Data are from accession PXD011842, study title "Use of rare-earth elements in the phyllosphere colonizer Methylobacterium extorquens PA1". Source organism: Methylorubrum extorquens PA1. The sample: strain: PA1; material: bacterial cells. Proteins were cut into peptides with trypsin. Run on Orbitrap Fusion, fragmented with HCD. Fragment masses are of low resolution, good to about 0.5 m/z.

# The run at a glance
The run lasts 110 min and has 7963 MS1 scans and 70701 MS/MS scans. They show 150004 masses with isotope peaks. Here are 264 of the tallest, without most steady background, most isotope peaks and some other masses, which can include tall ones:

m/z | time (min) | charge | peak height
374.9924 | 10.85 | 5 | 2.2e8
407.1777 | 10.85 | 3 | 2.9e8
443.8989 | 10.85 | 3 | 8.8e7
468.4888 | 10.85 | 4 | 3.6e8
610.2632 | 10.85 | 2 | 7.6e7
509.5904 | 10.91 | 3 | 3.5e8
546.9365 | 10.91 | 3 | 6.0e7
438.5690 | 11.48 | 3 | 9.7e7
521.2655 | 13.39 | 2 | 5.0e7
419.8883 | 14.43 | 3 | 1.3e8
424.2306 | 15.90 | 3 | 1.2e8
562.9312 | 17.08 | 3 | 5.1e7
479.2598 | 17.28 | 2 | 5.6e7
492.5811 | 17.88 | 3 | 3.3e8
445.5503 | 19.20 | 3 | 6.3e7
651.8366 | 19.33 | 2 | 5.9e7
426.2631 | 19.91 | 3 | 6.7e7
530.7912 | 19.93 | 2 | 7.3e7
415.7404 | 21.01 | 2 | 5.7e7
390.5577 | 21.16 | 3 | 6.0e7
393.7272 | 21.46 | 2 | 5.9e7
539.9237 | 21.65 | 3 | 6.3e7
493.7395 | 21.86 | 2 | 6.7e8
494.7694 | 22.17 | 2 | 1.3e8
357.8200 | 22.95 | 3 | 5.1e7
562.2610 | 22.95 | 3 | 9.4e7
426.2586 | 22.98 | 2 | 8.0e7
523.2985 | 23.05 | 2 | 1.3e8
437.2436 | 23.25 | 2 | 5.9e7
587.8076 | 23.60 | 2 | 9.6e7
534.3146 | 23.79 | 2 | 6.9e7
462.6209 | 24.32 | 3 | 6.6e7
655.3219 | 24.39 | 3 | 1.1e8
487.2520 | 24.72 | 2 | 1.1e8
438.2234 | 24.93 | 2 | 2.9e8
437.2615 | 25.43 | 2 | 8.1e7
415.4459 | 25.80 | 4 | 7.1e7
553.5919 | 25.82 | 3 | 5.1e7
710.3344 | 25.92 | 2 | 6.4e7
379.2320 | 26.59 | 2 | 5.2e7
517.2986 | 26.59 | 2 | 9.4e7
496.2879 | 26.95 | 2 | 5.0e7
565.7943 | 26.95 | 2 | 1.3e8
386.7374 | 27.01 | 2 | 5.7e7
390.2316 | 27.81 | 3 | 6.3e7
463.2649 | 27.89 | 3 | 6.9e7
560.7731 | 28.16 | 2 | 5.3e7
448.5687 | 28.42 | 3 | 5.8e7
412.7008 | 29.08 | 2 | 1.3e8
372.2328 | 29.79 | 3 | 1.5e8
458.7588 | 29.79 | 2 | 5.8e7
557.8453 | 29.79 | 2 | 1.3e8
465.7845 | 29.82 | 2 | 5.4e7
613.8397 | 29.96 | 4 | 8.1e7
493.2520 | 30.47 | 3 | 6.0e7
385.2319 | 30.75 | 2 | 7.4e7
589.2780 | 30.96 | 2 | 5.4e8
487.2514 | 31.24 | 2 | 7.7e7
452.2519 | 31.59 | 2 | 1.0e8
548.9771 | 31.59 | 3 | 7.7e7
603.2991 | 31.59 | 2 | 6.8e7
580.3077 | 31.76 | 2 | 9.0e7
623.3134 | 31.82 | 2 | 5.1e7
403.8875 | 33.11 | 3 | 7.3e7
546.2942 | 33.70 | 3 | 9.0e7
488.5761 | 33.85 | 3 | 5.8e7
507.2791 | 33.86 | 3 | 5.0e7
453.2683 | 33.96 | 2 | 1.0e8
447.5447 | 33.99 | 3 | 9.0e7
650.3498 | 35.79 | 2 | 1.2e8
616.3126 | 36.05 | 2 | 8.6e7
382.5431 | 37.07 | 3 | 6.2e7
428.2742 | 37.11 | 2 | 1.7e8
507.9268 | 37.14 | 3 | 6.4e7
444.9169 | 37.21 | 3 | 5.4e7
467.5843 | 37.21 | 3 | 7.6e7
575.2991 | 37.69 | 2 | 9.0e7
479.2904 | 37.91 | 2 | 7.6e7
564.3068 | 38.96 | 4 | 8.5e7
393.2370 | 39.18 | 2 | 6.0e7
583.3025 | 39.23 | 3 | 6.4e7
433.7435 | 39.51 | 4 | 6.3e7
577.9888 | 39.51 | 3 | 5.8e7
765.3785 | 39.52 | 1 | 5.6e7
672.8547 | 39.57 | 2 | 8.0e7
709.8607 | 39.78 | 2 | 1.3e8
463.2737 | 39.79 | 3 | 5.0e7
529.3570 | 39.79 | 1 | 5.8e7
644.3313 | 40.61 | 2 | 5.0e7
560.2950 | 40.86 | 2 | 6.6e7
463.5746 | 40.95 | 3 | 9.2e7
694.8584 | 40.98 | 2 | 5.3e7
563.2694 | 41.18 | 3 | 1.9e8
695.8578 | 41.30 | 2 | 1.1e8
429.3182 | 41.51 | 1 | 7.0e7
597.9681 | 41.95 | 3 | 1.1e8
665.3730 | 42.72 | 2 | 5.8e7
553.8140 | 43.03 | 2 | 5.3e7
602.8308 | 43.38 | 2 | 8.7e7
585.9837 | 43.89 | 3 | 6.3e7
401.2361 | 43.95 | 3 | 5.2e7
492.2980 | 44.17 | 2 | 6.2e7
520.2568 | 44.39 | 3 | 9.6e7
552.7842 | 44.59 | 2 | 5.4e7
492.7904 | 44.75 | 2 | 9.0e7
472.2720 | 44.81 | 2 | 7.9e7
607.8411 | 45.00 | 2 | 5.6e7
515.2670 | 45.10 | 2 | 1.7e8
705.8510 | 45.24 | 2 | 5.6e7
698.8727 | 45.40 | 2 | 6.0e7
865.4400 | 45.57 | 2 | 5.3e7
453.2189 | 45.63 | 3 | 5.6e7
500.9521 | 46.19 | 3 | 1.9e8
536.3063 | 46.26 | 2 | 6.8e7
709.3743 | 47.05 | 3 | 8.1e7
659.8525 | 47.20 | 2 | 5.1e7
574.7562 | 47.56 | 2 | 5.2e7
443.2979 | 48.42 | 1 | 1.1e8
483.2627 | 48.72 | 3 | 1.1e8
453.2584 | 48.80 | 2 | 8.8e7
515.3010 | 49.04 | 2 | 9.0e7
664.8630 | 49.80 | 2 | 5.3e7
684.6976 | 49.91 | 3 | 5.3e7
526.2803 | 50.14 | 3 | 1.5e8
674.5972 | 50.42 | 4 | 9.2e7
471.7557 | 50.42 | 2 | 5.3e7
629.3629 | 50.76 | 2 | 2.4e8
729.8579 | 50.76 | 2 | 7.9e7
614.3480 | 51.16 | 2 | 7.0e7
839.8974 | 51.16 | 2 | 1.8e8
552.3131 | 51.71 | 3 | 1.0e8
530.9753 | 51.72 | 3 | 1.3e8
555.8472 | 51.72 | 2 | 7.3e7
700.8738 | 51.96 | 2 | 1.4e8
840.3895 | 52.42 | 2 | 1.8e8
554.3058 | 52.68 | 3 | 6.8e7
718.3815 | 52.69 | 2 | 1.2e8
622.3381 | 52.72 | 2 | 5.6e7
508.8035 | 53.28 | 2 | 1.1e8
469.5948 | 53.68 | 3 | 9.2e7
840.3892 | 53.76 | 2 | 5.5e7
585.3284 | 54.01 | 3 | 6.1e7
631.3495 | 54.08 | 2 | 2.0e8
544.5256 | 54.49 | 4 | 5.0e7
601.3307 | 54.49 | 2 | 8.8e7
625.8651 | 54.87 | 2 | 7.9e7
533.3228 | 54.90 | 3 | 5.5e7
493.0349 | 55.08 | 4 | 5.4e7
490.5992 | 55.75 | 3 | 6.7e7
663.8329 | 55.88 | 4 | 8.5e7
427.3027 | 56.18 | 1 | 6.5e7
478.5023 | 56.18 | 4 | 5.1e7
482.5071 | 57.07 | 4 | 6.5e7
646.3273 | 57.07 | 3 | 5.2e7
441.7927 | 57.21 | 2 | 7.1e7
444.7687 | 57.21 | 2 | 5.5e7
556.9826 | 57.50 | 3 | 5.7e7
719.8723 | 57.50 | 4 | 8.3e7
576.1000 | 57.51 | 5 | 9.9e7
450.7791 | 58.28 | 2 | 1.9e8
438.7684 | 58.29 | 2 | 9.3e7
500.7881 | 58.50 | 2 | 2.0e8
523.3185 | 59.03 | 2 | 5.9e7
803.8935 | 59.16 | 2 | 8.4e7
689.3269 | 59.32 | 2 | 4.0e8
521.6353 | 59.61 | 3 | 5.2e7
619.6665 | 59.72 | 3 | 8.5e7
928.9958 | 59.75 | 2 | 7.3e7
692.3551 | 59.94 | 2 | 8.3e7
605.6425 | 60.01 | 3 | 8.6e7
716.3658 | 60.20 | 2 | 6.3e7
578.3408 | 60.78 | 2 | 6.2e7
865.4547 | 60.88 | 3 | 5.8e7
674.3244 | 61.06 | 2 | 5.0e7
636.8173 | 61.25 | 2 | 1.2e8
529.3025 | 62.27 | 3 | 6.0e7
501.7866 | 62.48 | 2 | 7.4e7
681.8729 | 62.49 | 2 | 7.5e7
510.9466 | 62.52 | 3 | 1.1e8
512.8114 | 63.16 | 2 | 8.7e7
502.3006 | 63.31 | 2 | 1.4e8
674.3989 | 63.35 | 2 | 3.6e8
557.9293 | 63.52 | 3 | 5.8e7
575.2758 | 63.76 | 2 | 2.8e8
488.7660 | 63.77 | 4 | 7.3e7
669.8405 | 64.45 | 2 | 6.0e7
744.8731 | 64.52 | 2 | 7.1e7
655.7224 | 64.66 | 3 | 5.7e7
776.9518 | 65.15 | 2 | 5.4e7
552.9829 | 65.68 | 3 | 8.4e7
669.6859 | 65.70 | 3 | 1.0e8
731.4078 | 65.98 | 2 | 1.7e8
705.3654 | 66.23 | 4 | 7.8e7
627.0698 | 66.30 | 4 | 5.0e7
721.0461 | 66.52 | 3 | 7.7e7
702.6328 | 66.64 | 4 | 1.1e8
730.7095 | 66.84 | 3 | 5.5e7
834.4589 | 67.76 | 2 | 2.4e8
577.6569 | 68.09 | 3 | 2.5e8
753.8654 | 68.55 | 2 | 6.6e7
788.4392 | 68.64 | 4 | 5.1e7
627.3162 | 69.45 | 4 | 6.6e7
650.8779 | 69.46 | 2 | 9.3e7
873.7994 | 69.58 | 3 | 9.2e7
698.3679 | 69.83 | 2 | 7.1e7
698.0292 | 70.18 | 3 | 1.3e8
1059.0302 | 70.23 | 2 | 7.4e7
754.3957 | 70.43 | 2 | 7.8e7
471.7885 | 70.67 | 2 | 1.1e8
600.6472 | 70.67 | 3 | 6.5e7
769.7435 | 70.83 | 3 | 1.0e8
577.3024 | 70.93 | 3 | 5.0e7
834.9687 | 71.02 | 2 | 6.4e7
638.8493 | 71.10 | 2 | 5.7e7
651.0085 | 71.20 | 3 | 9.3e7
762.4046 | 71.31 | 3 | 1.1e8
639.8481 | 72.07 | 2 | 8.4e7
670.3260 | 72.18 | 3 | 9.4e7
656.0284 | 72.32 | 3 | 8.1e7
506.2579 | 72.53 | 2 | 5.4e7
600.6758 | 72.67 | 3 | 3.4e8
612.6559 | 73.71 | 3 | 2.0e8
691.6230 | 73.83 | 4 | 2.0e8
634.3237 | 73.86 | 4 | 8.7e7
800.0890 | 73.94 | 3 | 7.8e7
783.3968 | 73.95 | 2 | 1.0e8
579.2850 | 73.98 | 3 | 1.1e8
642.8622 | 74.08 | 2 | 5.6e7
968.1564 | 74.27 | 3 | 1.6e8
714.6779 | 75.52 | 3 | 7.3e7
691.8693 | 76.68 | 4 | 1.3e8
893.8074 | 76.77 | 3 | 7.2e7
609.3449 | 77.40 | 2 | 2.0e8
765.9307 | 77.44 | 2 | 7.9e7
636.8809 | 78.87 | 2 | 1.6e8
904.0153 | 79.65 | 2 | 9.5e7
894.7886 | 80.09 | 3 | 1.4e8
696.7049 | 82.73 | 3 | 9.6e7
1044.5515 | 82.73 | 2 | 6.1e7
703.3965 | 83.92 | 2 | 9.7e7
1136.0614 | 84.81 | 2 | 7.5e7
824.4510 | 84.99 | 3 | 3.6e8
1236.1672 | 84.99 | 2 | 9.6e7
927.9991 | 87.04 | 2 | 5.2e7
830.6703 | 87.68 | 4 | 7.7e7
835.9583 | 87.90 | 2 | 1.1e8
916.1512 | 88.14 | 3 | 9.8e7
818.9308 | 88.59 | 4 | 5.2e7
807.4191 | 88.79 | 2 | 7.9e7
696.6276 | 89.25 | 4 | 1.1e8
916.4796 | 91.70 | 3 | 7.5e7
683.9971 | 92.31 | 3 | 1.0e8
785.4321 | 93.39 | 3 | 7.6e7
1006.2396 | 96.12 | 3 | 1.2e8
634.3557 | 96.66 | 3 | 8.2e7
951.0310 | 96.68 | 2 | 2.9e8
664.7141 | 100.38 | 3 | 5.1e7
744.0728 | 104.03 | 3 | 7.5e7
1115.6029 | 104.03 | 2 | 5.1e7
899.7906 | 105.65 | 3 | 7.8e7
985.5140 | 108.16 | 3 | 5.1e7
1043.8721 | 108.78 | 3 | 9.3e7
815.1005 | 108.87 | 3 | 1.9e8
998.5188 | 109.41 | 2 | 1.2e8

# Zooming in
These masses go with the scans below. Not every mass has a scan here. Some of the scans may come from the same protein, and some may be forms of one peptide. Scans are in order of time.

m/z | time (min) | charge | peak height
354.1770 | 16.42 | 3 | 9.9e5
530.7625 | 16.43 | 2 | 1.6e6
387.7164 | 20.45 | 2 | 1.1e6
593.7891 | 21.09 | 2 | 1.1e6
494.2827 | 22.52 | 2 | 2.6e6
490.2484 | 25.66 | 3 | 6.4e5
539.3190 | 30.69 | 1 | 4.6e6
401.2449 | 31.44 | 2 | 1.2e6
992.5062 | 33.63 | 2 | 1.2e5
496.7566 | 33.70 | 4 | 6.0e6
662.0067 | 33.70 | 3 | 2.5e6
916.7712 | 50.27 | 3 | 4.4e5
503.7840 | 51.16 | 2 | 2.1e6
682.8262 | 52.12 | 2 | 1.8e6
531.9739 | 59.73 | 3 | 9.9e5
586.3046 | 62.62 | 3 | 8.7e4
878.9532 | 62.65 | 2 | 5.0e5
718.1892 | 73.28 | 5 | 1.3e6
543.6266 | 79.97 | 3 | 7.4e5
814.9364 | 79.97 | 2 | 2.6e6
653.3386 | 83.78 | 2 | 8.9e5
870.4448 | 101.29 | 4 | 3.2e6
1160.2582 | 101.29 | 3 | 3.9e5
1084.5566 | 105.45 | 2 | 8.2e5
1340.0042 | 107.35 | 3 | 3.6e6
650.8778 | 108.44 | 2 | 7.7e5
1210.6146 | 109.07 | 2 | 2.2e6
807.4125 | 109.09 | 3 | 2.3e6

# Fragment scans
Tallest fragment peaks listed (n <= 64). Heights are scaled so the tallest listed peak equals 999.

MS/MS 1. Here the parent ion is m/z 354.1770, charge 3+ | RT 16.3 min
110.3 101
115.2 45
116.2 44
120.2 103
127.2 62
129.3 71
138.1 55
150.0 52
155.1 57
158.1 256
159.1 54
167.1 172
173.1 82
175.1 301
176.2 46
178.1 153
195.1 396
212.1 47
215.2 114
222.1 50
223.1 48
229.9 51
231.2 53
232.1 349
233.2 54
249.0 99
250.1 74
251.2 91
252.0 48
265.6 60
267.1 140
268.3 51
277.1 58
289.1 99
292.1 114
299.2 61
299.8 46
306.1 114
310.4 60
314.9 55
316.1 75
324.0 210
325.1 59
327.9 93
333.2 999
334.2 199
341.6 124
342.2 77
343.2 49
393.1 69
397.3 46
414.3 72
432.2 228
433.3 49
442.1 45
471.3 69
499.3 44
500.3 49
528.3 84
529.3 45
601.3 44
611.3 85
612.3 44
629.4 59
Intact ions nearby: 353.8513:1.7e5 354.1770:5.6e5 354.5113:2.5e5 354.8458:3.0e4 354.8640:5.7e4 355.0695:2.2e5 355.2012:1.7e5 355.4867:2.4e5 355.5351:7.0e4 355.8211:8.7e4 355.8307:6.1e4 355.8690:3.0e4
Peptide matches: {"GHEFGTVTGR": "99%"}
Protein: Adenylosuccinate synthetase (purA, B7L289, Methylorubrum extorquens)
Ion assignments:
* 175.1 = y1
* 232.1 = y2
* 333.2 = y3
* 432.2 = y4
* 267.1 = y5^2
* 195.1 = b2
* 324.0 = b3
* 528.3 = b5
* 158.1 = y1-NH3
* 215.2 = y2-NH3
* 167.1 = a2 or y3^2
* 306.1 = b3-H2O or b6-H2O^2
* 120.2 = imm(F)
* 433.3 = y4+i

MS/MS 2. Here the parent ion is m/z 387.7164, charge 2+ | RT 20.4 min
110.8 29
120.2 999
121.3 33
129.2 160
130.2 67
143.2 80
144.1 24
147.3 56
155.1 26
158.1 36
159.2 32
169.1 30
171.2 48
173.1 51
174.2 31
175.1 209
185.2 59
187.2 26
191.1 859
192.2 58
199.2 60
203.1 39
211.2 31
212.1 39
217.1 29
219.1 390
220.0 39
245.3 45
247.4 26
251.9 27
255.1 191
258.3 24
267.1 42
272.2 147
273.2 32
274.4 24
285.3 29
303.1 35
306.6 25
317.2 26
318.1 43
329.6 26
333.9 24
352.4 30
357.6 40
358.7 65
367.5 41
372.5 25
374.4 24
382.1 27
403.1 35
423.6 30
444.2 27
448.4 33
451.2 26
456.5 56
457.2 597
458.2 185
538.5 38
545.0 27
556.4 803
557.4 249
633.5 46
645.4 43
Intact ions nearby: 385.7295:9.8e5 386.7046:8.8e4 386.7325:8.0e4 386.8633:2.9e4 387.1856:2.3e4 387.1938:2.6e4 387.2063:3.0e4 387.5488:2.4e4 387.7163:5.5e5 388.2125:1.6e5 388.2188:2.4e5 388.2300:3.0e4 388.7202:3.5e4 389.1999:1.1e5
Peptide matches: {"AFVANPR": "95%"}
Protein: ABC transporter ATP-binding protein (KEC54_01415, A0AAX3WFJ8, Methylorubrum extorquens)
Ion assignments:
* 175.1 = y1
* 272.2 = y2
* 457.2 = y4
* 556.4 = y5
* 219.1 = b2
* 318.1 = b3
* 158.1 = y1-NH3
* 255.1 = y2-NH3
* 191.1 = a2
* 120.2 = imm(F)
* 458.2 = y4+i
* 557.4 = y5+i

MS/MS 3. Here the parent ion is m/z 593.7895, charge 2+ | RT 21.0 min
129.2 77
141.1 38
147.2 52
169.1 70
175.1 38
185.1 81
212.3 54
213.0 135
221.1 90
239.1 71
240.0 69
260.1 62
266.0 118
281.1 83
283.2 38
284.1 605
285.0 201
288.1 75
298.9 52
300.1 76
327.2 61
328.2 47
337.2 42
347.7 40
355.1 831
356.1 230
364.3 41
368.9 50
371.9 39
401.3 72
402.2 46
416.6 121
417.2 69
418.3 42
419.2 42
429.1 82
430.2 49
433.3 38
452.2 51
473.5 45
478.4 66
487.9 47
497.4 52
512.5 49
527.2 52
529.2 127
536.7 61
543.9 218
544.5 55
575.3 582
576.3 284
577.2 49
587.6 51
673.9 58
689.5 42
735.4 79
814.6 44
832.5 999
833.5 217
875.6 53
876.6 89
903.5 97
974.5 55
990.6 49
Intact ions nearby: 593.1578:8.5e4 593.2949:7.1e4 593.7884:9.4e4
Peptide matches: {"DPAAPTSEAATR": "99%"}
Protein: ABC transporter ATP-binding protein (KEC54_01415, A0AAX3WFJ8, Methylorubrum extorquens)
Ion assignments:
* 175.1 = y1
* 418.3 = y4
* 735.4 = y7
* 832.5 = y8
* 416.6 = y8^2
* 903.5 = y9
* 974.5 = y10
* 213.0 = b2
* 284.1 = b3
* 355.1 = b4
* 452.2 = b5
* 401.3 = y4-NH3
* 529.2 = y5-H2O
* 266.0 = b3-H2O
* 337.2 = b4-H2O
* 185.1 = a2
* 327.2 = a4
* 356.1 = b4+i
* 833.5 = y8+i

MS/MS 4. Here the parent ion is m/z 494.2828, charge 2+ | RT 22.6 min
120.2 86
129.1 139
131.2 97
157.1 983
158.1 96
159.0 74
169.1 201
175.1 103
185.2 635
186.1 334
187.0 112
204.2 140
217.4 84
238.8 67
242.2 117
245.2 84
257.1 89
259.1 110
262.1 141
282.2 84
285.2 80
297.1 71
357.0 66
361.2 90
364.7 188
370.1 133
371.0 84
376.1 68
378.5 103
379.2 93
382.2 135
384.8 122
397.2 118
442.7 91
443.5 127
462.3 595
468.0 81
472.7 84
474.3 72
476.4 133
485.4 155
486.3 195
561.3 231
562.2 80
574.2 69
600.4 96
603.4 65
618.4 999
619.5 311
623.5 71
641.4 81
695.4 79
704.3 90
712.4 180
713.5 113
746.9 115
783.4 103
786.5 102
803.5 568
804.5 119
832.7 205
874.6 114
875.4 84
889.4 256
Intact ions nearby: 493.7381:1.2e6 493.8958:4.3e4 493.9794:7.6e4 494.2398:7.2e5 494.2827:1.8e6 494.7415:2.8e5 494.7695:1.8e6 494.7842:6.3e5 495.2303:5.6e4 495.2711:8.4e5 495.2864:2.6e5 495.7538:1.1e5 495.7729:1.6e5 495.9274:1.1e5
Peptide matches: {"LAGQGVTVSR": "99%"}
Protein: Adenylosuccinate synthetase (purA, B7L289, Methylorubrum extorquens)
Ion assignments:
* 175.1 = y1
* 262.1 = y2
* 361.2 = y3
* 462.3 = y4
* 561.3 = y5
* 618.4 = y6
* 803.5 = y8
* 874.6 = y9
* 185.2 = b2
* 242.2 = b3
* 370.1 = b4
* 245.2 = y2-NH3
* 600.4 = y6-H2O
* 157.1 = a2
* 485.4 = prec-H2O^2
* 562.2 = y5+i
* 619.5 = y6+i
* 804.5 = y8+i

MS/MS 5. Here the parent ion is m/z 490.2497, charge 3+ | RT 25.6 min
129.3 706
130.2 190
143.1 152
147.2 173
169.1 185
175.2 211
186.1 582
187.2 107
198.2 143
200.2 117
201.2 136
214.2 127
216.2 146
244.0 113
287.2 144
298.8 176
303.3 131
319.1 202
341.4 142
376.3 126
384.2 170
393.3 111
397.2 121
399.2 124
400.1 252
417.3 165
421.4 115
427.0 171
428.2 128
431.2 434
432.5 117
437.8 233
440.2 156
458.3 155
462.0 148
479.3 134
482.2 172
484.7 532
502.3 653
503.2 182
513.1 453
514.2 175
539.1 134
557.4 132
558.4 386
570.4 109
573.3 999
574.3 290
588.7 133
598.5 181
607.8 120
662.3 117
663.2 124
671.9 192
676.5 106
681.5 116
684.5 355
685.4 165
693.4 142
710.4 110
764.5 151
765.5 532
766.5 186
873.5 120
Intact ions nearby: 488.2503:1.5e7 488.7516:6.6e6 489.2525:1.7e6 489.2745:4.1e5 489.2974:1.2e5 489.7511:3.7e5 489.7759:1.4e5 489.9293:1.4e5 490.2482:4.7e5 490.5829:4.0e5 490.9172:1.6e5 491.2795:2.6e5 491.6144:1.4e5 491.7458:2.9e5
Peptide matches: {"FDHLPASQAAQQR": "99%"}
Protein: Adenylosuccinate synthetase (purA, B7L289, Methylorubrum extorquens)
Ion assignments:
* 175.2 = y1
* 303.3 = y2
* 431.2 = y3
* 502.3 = y4
* 573.3 = y5
* 400.1 = b3
* 513.1 = b4
* 341.4 = b6^2
* 503.2 = y4+i
* 514.2 = b4+i
* 574.3 = y5+i

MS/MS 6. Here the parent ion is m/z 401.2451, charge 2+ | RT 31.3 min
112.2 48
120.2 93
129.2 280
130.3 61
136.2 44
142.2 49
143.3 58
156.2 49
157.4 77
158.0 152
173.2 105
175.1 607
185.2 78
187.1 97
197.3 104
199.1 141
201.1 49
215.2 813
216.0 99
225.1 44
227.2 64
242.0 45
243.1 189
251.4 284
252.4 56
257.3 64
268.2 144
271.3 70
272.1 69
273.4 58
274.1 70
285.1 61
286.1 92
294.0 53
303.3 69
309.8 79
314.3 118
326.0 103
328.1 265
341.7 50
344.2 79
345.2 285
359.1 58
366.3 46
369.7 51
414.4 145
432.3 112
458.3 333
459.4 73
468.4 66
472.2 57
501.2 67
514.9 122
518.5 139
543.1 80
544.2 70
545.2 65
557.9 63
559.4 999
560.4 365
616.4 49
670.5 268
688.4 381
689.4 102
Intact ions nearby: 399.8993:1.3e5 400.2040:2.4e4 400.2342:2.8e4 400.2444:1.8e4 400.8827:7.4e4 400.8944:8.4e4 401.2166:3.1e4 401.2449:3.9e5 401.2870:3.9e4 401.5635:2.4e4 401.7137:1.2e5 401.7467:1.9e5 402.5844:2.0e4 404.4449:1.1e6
Peptide matches: {"IETIAVR": "95%"}
Protein: 7,8-dihydroneopterin aldolase (folB, A0A2N9ATU1, Methylorubrum extorquens)
Ion assignments:
* 175.1 = y1
* 274.1 = y2
* 345.2 = y3
* 458.3 = y4
* 559.4 = y5
* 688.4 = y6
* 243.1 = b2
* 344.2 = b3
* 158.0 = y1-NH3
* 257.3 = y2-NH3
* 328.1 = y3-NH3
* 225.1 = b2-H2O
* 215.2 = a2
* 459.4 = y4+i
* 560.4 = y5+i
* 689.4 = y6+i

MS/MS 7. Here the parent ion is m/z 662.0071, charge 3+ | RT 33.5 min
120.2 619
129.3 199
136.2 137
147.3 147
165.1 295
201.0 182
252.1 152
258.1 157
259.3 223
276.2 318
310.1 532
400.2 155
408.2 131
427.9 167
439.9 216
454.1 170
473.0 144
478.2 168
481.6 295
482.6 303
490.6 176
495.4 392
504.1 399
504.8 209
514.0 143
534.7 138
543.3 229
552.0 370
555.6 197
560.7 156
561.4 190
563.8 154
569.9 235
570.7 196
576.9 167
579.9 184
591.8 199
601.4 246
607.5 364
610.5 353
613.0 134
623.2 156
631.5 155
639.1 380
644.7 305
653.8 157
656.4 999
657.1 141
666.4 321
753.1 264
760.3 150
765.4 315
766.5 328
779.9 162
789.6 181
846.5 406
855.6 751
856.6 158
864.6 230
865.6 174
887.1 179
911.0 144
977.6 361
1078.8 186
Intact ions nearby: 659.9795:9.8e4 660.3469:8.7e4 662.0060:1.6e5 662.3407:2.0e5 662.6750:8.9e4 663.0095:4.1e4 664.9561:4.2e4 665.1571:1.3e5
Peptide matches: {"FQGGHNAGHTLVVGEAVYK": "99%"}
Protein: Adenylosuccinate synthetase (purA, B7L289, Methylorubrum extorquens)
Ion assignments:
* 310.1 = y2
* 666.4 = y6
* 765.4 = y7
* 864.6 = y8
* 977.6 = y9
* 276.2 = b2
* 504.1 = b10^2
* 560.7 = b11^2
* 610.5 = b12^2
* 753.1 = b15^2
* 258.1 = b2-H2O
* 623.2 = b6-H2O
* 495.4 = b10-H2O^2
* 601.4 = b12-H2O^2
* 656.4 = prec-H2O^3
* 120.2 = imm(F)
* 136.2 = imm(Y)

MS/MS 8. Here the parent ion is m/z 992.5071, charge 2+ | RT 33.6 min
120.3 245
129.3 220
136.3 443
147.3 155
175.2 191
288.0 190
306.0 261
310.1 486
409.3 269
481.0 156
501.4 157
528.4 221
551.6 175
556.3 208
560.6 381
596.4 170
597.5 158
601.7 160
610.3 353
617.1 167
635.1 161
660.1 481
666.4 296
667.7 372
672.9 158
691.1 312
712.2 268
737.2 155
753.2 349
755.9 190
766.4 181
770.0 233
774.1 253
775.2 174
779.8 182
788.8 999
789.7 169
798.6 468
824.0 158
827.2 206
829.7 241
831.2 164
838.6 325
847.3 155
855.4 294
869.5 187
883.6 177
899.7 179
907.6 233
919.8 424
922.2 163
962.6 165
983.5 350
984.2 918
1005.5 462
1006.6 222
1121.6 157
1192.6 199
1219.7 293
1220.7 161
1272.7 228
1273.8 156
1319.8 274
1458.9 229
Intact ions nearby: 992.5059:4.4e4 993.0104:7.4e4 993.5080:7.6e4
The same neutral mass as scan 7, in a different charge state and at about the same time. Recurring here: that scan's b12^2, b15^2, y2 and y6.
Peptide matches: {"FQGGHNAGHTLVVGEAVYK": "99%"}
Protein: Adenylosuccinate synthetase (purA, B7L289, Methylorubrum extorquens)
Ion assignments:
* 147.3 = y1
* 310.1 = y2
* 409.3 = y3
* 666.4 = y6
* 1272.7 = y12
* 712.2 = b7
* 1219.7 = b12
* 610.3 = b12^2
* 660.1 = b13^2
* 753.2 = b15^2
* 919.8 = b18^2
* 983.5 = prec-H2O^2
* 136.3 = imm(Y)
* 1220.7 = b12+i
* 1273.8 = y12+i

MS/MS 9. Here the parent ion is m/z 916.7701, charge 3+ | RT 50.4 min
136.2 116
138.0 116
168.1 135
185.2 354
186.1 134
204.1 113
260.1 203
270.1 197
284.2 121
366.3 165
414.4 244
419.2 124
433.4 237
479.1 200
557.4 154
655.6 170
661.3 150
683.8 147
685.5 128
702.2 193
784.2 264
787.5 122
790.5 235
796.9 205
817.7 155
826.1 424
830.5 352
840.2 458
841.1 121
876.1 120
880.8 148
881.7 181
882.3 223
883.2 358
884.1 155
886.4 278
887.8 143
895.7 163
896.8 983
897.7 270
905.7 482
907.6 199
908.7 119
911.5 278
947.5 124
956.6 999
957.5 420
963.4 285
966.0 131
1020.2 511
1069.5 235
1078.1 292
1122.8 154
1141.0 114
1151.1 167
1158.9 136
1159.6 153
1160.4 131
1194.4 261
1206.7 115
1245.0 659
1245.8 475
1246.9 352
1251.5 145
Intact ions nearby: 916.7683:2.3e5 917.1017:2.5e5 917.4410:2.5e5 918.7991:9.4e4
Peptide matches: {"VC[Carbamidomethyl]TAYDIDGQ[Deamidated]RFDHLPASQAAQQR": "70%", "something unlisted": "30%"}
Protein: Adenylosuccinate synthetase (purA, B7L289, Methylorubrum extorquens), if the peptide is right
Ion assignments:
* 956.6 = y9
* 1069.5 = y10
* 1206.7 = y11
* 661.3 = y12^2
* 905.7 = y16^2
* 963.4 = y17^2
* 1020.2 = y18^2
* 1158.9 = y20^2
* 1194.4 = y21^2
* 796.9 = y21^3
* 1245.0 = y22^2
* 830.5 = y22^3
* 260.1 = b2
* 840.2 = b14^2
* 896.8 = b15^2
* 136.2 = imm(Y)
* 957.5 = y9+i

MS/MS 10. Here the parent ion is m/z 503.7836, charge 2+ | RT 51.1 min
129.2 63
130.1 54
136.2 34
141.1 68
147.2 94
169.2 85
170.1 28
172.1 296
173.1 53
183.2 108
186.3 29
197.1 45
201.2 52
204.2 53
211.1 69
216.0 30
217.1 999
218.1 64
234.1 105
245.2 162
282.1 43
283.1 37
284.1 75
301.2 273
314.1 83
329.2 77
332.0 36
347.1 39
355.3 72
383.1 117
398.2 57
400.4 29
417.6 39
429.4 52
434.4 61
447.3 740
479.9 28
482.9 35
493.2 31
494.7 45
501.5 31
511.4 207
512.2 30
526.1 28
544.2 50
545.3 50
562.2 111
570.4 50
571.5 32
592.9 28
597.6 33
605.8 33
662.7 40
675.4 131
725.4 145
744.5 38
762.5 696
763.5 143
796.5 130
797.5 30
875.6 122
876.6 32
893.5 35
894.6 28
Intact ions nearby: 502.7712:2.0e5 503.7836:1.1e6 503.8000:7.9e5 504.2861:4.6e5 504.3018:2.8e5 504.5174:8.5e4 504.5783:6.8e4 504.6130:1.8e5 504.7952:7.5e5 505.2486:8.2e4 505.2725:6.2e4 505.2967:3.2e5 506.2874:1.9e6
Peptide matches: {"MLSIQSLSK": "99%"}
Protein: ABC transporter ATP-binding protein (KEC54_01415, A0AAX3WFJ8, Methylorubrum extorquens)
Ion assignments:
* 147.2 = y1
* 234.1 = y2
* 434.4 = y4
* 562.2 = y5
* 675.4 = y6
* 762.5 = y7
* 875.6 = y8
* 245.2 = b2
* 129.2 = y1-H2O
* 744.5 = y7-H2O
* 314.1 = b3-H2O
* 217.1 = a2
* 763.5 = y7+i
* 876.6 = y8+i

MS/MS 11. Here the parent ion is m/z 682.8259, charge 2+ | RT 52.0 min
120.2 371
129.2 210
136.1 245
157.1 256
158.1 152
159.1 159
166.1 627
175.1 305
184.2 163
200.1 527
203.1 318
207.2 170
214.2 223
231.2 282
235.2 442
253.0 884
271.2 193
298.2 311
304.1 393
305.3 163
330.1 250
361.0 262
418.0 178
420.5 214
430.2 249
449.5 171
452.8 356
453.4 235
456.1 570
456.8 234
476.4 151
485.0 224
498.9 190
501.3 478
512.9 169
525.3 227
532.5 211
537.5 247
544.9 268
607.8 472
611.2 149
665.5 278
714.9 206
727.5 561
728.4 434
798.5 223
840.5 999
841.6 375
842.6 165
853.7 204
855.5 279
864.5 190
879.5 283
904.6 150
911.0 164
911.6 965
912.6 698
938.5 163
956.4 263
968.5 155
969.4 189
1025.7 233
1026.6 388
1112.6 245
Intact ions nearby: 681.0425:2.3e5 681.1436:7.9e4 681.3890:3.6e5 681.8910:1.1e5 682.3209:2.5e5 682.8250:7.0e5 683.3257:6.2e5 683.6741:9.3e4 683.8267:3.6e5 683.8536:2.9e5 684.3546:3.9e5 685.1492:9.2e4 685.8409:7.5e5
Peptide matches: {"DASRAPELAGGSSF": "99%"}
Protein: ABC transporter ATP-binding protein (KEC54_01415, A0AAX3WFJ8, Methylorubrum extorquens)
Ion assignments:
* 166.1 = y1
* 253.0 = y2
* 525.3 = y6
* 864.5 = y9
* 430.2 = b4
* 501.3 = b5
* 727.5 = b7
* 840.5 = b8
* 911.6 = b9
* 968.5 = b10
* 1025.7 = b11
* 1112.6 = b12
* 159.1 = a2
* 120.2 = imm(F)
* 841.6 = b8+i
* 912.6 = b9+i

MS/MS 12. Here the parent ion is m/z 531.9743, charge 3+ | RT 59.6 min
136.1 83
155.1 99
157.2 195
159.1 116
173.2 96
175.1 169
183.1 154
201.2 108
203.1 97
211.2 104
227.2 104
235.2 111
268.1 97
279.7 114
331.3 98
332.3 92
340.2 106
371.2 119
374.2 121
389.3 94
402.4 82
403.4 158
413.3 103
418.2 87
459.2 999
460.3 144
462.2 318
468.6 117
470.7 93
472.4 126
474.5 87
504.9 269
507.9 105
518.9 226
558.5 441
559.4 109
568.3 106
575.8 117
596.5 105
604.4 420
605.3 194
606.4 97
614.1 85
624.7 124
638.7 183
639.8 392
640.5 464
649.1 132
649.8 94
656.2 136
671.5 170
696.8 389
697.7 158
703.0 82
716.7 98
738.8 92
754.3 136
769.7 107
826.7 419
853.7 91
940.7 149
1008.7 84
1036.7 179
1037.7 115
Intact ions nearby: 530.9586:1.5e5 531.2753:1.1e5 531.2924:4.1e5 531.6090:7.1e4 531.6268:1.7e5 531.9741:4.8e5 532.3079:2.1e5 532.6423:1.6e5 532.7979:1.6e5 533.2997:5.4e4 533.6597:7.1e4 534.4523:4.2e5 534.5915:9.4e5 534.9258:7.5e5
Peptide matches: {"SDLSRPLGPLVGAVGR": "99%"}
Protein: Phosphodiester glycosidase domain-containing protein (TK0001_3628, A0A2N9AST5, Methylorubrum extorquens)
Ion assignments:
* 331.3 = y3
* 402.4 = y4
* 459.2 = y5
* 558.5 = y6
* 671.5 = y7
* 413.3 = y9^2
* 596.5 = y12^2
* 639.8 = y13^2
* 696.8 = y14^2
* 754.3 = y15^2
* 203.1 = b2
* 403.4 = b4
* 769.7 = b7
* 826.7 = b8
* 462.2 = b9^2
* 1036.7 = b10
* 175.1 = y1 or a2
* 460.3 = y5+i
* 1037.7 = b10+i

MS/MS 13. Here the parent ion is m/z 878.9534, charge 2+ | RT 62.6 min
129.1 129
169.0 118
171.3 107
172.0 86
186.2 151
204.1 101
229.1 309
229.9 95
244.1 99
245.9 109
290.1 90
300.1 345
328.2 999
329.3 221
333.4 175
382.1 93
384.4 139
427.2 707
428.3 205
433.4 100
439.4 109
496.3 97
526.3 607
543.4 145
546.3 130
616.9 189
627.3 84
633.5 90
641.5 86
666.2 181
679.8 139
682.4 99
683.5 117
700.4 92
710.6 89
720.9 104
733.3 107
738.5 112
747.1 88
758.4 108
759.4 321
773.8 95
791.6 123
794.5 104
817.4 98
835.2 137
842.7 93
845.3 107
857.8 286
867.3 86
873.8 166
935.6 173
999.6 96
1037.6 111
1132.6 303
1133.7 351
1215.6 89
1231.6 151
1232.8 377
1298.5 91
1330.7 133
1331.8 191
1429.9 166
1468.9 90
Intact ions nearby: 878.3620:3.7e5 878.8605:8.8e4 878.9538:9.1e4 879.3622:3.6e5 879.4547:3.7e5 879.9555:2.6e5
Peptide matches: {"[Carbamyl]-ANVVVVGAQWGDEGKGK": "90%"}
Protein: Adenylosuccinate synthetase (purA, B7L289, Methylorubrum extorquens)
Ion assignments:
* 204.1 = y2
* 1132.6 = y11
* 1231.6 = y12
* 1330.7 = y13
* 1429.9 = y14
* 229.1 = b2
* 328.2 = b3
* 427.2 = b4
* 526.3 = b5
* 682.4 = b7
* 129.1 = y1-H2O
* 186.2 = y2-H2O
* 300.1 = a3
* 428.3 = b4+i

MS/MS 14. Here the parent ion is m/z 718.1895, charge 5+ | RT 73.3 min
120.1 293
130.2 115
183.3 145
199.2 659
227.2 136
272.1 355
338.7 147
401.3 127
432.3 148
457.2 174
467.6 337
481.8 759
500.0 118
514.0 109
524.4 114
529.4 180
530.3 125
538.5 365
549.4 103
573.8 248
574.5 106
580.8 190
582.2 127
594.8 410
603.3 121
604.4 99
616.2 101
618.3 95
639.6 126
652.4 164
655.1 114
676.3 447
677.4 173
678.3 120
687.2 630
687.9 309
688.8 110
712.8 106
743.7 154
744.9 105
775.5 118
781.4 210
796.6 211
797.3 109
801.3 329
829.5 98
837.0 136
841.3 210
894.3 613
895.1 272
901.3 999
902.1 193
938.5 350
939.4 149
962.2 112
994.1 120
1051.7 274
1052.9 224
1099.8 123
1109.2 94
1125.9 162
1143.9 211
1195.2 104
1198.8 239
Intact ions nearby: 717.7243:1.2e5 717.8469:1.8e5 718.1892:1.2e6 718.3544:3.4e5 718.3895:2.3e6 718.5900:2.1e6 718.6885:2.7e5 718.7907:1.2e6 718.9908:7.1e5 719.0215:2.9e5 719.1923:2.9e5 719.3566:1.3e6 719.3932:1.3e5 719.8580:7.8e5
Peptide matches: {"LIAGLDRPSAGHIALDGEPITGPHPGVGLVFQEPR": "90%"}
Protein: ABC transporter ATP-binding protein (KEC54_01415, A0AAX3WFJ8, Methylorubrum extorquens)
Ion assignments:
* 272.1 = y2
* 401.3 = y3
* 529.4 = y4
* 676.3 = y5
* 338.7 = y5^2
* 775.5 = y6
* 1198.8 = y11
* 901.3 = y17^2
* 994.1 = y19^2
* 1143.9 = y22^2
* 227.2 = b2
* 594.8 = b12^2
* 687.2 = b14^2
* 743.7 = b15^2
* 801.3 = b16^2
* 894.3 = b18^2
* 1195.2 = b24^2
* 938.5 = b29^3
* 199.2 = a2
* 829.5 = b17^2 or b25^3
* 1051.7 = b11 or y20^2
* 120.1 = imm(F)
* 677.4 = y5+i

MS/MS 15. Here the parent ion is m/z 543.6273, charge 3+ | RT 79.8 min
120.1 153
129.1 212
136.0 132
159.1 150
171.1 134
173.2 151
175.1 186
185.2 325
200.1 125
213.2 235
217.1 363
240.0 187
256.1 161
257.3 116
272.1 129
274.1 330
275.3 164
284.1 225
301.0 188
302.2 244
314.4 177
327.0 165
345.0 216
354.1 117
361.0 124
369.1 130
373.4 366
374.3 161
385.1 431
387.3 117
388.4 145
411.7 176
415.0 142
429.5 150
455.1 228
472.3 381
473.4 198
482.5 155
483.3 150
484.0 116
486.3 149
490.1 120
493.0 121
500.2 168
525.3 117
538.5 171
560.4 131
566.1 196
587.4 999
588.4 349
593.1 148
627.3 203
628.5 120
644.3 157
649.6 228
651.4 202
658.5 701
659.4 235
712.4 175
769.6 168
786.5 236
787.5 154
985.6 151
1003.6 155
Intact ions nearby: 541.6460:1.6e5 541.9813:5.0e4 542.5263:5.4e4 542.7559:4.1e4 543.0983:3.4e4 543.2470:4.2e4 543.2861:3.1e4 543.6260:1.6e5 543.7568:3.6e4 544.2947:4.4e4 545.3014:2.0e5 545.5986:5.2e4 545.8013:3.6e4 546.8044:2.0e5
Peptide matches: {"IVDWLSEQADVVVR": "99%"}
Protein: Adenylosuccinate synthetase (purA, B7L289, Methylorubrum extorquens)
Ion assignments:
* 175.1 = y1
* 274.1 = y2
* 373.4 = y3
* 472.3 = y4
* 587.4 = y5
* 658.5 = y6
* 786.5 = y7
* 651.4 = y11^2
* 213.2 = b2
* 627.3 = b5
* 185.2 = a2
* 486.3 = b8^2 or a4
* 159.1 = imm(W)
* 588.4 = y5+i
* 659.4 = y6+i
* 787.5 = y7+i

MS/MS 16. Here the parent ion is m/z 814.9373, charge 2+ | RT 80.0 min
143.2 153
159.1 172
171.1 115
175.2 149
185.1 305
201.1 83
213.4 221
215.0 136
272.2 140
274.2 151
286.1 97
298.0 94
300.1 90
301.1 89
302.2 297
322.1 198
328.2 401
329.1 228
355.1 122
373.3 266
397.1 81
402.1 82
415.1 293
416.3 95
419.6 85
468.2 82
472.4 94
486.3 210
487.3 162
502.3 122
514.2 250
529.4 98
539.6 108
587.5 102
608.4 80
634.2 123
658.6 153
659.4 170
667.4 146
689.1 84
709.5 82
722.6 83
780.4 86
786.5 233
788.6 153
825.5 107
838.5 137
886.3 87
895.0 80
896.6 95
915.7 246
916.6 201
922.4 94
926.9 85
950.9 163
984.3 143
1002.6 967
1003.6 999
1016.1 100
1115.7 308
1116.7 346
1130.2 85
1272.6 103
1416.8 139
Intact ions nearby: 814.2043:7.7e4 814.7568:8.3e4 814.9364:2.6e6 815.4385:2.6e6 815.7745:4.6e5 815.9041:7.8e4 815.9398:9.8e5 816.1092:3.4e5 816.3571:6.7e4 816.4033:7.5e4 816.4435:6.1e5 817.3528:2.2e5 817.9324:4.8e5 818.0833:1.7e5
Same neutral mass as scan 15, at another charge and at about the same time. Shared peaks include that scan's b2, y1, y2, y3, y4, y5 and y7.
Peptide matches: {"IVDWLSEQADVVVR": "99%"}
Protein: Adenylosuccinate synthetase (purA, B7L289, Methylorubrum extorquens)
Ion assignments:
* 175.2 = y1
* 274.2 = y2
* 373.3 = y3
* 472.4 = y4
* 587.5 = y5
* 786.5 = y7
* 915.7 = y8
* 1002.6 = y9
* 1115.7 = y10
* 1416.8 = y12
* 213.4 = b2
* 328.2 = b3
* 514.2 = b4
* 825.5 = b7-H2O
* 185.1 = a2
* 486.3 = a4
* 159.1 = imm(W)

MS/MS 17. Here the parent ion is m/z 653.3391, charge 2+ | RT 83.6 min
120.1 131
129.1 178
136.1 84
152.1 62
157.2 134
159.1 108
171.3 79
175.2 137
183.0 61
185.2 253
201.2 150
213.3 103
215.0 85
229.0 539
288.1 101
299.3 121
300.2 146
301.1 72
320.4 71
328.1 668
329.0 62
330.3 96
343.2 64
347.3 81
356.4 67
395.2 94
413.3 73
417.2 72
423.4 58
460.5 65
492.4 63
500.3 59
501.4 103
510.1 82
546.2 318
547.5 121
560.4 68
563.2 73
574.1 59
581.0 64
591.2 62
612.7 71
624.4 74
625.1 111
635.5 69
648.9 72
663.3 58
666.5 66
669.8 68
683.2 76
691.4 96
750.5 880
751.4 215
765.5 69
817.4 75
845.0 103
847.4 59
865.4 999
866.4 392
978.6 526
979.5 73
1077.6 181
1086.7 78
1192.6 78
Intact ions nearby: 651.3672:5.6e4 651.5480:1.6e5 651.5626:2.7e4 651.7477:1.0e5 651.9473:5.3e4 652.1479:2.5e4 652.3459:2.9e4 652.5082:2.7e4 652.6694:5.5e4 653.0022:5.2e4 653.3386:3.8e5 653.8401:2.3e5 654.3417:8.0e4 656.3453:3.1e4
Peptide matches: {"LDVLDGFEEIR": "99%"}
Protein: a variant or close relative of Adenylosuccinate synthetase (purA, B7L289, Methylorubrum extorquens)
Ion assignments:
* 175.2 = y1
* 288.1 = y2
* 417.2 = y3
* 546.2 = y4
* 347.3 = y5^2
* 750.5 = y6
* 865.4 = y7
* 978.6 = y8
* 1077.6 = y9
* 1192.6 = y10
* 229.0 = b2
* 328.1 = b3
* 157.2 = y1-H2O
* 847.4 = y7-H2O
* 423.4 = b4-H2O
* 201.2 = a2
* 300.2 = a3
* 413.3 = a4
* 120.1 = imm(F)
* 751.4 = y6+i
* 866.4 = y7+i
* 979.5 = y8+i

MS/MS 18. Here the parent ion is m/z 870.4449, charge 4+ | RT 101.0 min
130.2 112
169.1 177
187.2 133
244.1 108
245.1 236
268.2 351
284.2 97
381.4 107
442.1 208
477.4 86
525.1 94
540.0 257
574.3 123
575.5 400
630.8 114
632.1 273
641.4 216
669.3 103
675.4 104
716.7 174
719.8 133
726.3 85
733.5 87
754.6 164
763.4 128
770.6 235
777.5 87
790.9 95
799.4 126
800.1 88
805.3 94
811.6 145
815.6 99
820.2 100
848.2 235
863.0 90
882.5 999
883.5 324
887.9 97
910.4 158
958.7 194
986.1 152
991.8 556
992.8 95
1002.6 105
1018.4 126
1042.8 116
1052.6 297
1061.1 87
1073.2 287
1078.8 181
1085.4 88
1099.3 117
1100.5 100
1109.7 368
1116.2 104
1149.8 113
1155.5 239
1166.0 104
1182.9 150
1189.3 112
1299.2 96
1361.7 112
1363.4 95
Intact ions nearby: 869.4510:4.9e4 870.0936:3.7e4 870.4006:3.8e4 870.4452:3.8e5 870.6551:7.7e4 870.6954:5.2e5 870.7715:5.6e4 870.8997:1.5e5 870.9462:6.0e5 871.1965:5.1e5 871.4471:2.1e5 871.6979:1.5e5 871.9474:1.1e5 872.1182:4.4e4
Peptide matches: {"RIEELIGAPVALLSTSPERDDTILMHNPFED": "99%"}
Protein: Adenylosuccinate synthetase (purA, B7L289, Methylorubrum extorquens)
Ion assignments:
* 1002.6 = y8
* 958.7 = y16^2
* 1052.6 = y18^2
* 1166.0 = y20^2
* 1299.2 = y23^2
* 1363.4 = y25^2
* 641.4 = b5
* 754.6 = b6
* 811.6 = b7
* 882.5 = b8
* 442.1 = b8^2
* 1078.8 = b10
* 540.0 = b10^2
* 1149.8 = b11
* 575.5 = b11^2
* 632.1 = b12^2
* 1182.9 = b22^2
* 991.8 = b27^3
* 381.4 = b3-H2O
* 883.5 = b8+i

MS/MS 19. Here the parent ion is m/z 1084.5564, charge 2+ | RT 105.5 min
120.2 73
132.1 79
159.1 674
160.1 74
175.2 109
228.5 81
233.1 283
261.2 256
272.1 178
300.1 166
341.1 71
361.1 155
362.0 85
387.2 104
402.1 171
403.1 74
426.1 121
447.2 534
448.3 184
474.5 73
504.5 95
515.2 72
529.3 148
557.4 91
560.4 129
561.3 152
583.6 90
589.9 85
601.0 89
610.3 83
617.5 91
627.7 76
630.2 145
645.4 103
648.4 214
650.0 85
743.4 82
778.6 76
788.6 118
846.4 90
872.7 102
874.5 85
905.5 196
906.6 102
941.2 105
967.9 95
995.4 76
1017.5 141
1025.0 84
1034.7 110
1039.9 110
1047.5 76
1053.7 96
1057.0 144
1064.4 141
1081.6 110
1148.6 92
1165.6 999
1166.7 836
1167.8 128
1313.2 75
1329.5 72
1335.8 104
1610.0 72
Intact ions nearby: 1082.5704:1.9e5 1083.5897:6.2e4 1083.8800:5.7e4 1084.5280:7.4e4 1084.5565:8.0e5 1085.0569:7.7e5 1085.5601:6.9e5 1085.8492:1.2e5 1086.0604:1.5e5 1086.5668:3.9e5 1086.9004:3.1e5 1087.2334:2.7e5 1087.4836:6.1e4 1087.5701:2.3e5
Peptide matches: {"LFWLGTDGLPYGSLSSLADR": "99%"}
Protein: Phosphodiester glycosidase domain-containing protein (TK0001_3628, A0A2N9AST5, Methylorubrum extorquens)
Ion assignments:
* 175.2 = y1
* 361.1 = y3
* 474.5 = y4
* 561.3 = y5
* 648.4 = y6
* 905.5 = y9
* 1165.6 = y11
* 583.6 = y11^2
* 1335.8 = y13
* 261.2 = b2
* 447.2 = b3
* 560.4 = b4
* 617.5 = b5
* 272.1 = y2-H2O
* 743.4 = y7-H2O
* 1148.6 = y11-NH3
* 233.1 = a2
* 120.2 = imm(F)
* 159.1 = imm(W)
* 448.3 = b3+i
* 906.6 = y9+i
* 1166.7 = y11+i

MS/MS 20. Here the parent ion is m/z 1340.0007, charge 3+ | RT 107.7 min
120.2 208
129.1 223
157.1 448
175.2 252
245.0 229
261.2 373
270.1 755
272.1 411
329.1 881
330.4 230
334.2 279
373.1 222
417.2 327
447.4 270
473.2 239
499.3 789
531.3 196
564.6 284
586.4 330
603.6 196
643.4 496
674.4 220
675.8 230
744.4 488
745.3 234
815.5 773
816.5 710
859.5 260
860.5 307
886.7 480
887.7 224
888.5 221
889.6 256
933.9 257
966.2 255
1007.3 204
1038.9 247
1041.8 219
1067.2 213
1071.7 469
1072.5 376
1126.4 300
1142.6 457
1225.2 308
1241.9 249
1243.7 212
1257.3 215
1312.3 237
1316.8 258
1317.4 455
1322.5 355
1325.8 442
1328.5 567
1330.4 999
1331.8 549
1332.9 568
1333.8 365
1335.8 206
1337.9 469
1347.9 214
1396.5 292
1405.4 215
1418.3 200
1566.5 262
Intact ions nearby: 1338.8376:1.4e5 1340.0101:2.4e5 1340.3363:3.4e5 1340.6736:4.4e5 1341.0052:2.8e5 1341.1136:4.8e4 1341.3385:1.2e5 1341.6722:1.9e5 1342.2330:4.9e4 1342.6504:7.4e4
Peptide matches: {"[Carbamyl]-ILFEGAQGALLDVDHGTYPFVTSSNTVAGQAATGSGLGPR": "40%", "something unlisted": "60%"}
Protein: Adenylosuccinate synthetase (purA, B7L289, Methylorubrum extorquens), if the peptide is right
Ion assignments:
* 175.2 = y1
* 272.1 = y2
* 329.1 = y3
* 499.3 = y5
* 586.4 = y6
* 643.4 = y7
* 744.4 = y8
* 815.5 = y9
* 886.7 = y10
* 1071.7 = y12
* 1142.6 = y13
* 157.1 = b1
* 270.1 = b2
* 417.2 = b3
* 674.4 = b6
* 859.5 = b8
* 129.1 = a1
* 1243.7 = a12
* 120.2 = imm(F)
* 745.3 = y8+i
* 887.7 = y10+i
* 1072.5 = y12+i

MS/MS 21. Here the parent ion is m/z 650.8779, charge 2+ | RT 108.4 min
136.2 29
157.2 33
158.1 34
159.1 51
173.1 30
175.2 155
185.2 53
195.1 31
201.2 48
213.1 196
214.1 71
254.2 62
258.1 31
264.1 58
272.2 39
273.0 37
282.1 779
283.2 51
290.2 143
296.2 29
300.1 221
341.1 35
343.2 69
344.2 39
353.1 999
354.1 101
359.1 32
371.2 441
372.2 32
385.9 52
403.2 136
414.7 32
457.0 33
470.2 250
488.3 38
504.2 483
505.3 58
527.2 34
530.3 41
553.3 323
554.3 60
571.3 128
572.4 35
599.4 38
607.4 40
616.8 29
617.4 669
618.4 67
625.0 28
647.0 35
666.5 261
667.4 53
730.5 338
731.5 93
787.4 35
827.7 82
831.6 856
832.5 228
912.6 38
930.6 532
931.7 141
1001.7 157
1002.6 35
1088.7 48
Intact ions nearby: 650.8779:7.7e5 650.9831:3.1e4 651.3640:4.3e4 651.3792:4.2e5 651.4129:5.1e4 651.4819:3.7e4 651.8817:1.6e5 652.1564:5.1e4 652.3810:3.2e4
Peptide matches: {"VSIARAFVANPR": "98%"}
Protein: ABC transporter ATP-binding protein (KEC54_01415, A0AAX3WFJ8, Methylorubrum extorquens)
Ion assignments:
* 175.2 = y1
* 930.6 = y8
* 1001.7 = y9
* 300.1 = b3
* 371.2 = b4
* 527.2 = b5
* 157.2 = y1-H2O
* 158.1 = y1-NH3
* 254.2 = y2-H2O
* 282.1 = b3-H2O
* 353.1 = b4-H2O
* 827.7 = b8-NH3
* 159.1 = a2
* 343.2 = a4
* 354.1 = b4-H2O+i
* 372.2 = b4+i
* 931.7 = y8+i
* 1002.6 = y9+i

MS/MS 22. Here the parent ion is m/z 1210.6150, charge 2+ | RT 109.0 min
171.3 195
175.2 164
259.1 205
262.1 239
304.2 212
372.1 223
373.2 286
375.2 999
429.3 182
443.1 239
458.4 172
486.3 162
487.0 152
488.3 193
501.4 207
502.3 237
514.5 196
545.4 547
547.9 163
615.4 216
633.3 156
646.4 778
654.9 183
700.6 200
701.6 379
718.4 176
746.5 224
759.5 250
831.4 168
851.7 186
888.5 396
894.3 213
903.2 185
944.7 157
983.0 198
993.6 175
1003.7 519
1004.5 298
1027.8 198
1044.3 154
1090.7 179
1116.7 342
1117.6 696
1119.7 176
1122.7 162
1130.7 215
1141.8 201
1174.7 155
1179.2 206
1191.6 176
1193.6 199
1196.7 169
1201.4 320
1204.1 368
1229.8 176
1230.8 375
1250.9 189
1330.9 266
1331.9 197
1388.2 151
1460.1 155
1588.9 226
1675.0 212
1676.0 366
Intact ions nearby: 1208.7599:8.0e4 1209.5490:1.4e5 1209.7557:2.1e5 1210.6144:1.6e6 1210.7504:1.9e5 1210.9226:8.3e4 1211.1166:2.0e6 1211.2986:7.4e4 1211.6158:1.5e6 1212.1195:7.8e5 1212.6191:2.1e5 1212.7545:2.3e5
Peptide matches: {"GFGLEEISEQTILDELTGIAER": "99%"}
Protein: Adenylosuccinate synthetase (purA, B7L289, Methylorubrum extorquens)
Ion assignments:
* 175.2 = y1
* 304.2 = y2
* 488.3 = y4
* 545.4 = y5
* 646.4 = y6
* 759.5 = y7
* 888.5 = y8
* 1003.7 = y9
* 1116.7 = y10
* 1229.8 = y11
* 1330.9 = y12
* 1675.0 = y15
* 262.1 = b3
* 633.3 = b6
* 746.5 = b7
* 1090.7 = b10
* 1191.6 = b11
* 486.3 = b5-H2O
* 1174.7 = b11-NH3
* 718.4 = a7
* 375.2 = y3 or b4
* 615.4 = b6-H2O or y11^2
* 1201.4 = prec-H2O^2
* 1004.5 = y9+i
* 1331.9 = y12+i

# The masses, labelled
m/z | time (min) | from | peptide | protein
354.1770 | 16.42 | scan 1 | GHEFGTVTGR | purA
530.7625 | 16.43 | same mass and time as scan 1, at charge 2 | GHEFGTVTGR | purA
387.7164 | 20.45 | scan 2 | AFVANPR | ABC transporter ATP-binding protein (A0AAX3WFJ8)
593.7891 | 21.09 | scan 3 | DPAAPTSEAATR | ABC transporter ATP-binding protein (A0AAX3WFJ8)
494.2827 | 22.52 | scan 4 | LAGQGVTVSR | purA
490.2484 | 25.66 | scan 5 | FDHLPASQAAQQR | purA
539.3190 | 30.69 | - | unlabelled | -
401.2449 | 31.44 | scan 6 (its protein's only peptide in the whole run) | IETIAVR | folB (rests on one peptide)
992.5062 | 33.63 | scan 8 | FQGGHNAGHTLVVGEAVYK | purA
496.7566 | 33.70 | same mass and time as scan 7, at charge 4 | FQGGHNAGHTLVVGEAVYK | purA
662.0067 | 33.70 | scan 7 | FQGGHNAGHTLVVGEAVYK | purA
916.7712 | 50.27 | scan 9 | VC[Carbamidomethyl]TAYDIDGQ[Deamidated]RFDHLPASQAAQQR (uncertain) | purA, if the peptide is right
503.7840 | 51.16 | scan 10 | MLSIQSLSK | ABC transporter ATP-binding protein (A0AAX3WFJ8)
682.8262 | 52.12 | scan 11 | DASRAPELAGGSSF | ABC transporter ATP-binding protein (A0AAX3WFJ8)
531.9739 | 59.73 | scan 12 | SDLSRPLGPLVGAVGR | Phosphodiester glycosidase domain-containing protein (A0A2N9AST5)
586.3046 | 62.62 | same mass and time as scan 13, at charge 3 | [Carbamyl]-ANVVVVGAQWGDEGKGK | purA
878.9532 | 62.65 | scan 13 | [Carbamyl]-ANVVVVGAQWGDEGKGK | purA
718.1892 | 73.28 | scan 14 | LIAGLDRPSAGHIALDGEPITGPHPGVGLVFQEPR | ABC transporter ATP-binding protein (A0AAX3WFJ8)
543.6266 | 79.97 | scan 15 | IVDWLSEQADVVVR | purA
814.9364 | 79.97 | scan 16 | IVDWLSEQADVVVR | purA
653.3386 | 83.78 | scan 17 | LDVLDGFEEIR | a variant or close relative of purA
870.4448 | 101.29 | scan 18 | RIEELIGAPVALLSTSPERDDTILMHNPFED | purA
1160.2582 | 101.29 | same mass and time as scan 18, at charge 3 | RIEELIGAPVALLSTSPERDDTILMHNPFED | purA
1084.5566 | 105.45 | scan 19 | LFWLGTDGLPYGSLSSLADR | Phosphodiester glycosidase domain-containing protein (A0A2N9AST5)
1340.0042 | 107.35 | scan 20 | [Carbamyl]-ILFEGAQGALLDVDHGTYPFVTSSNTVAGQAATGSGLGPR (only a guess) | purA, if the peptide is right
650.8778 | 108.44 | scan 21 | VSIARAFVANPR | ABC transporter ATP-binding protein (A0AAX3WFJ8)
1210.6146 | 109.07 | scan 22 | GFGLEEISEQTILDELTGIAER | purA
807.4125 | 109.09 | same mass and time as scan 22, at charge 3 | GFGLEEISEQTILDELTGIAER | purA

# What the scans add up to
- Scans 1, 4, 5, 7, 8, 13, 15, 16, 17, 18 and 22: 9 peptides of Adenylosuccinate synthetase (purA, B7L289, Methylorubrum extorquens) or of its close relatives. Scans 9 and 20 may belong here too.
- Scans 2, 3, 10, 11, 14 and 21: 6 peptides of ABC transporter ATP-binding protein (KEC54_01415, A0AAX3WFJ8, Methylorubrum extorquens). These scans cover residues 1-9, 47-81, 136-147, 221-232 and 246-259 of its 259 residues.
- Scans 12 and 19: 2 peptides of Phosphodiester glycosidase domain-containing protein (TK0001_3628, A0A2N9AST5, Methylorubrum extorquens). These scans cover residues 64-83 and 243-258 of its 258 residues.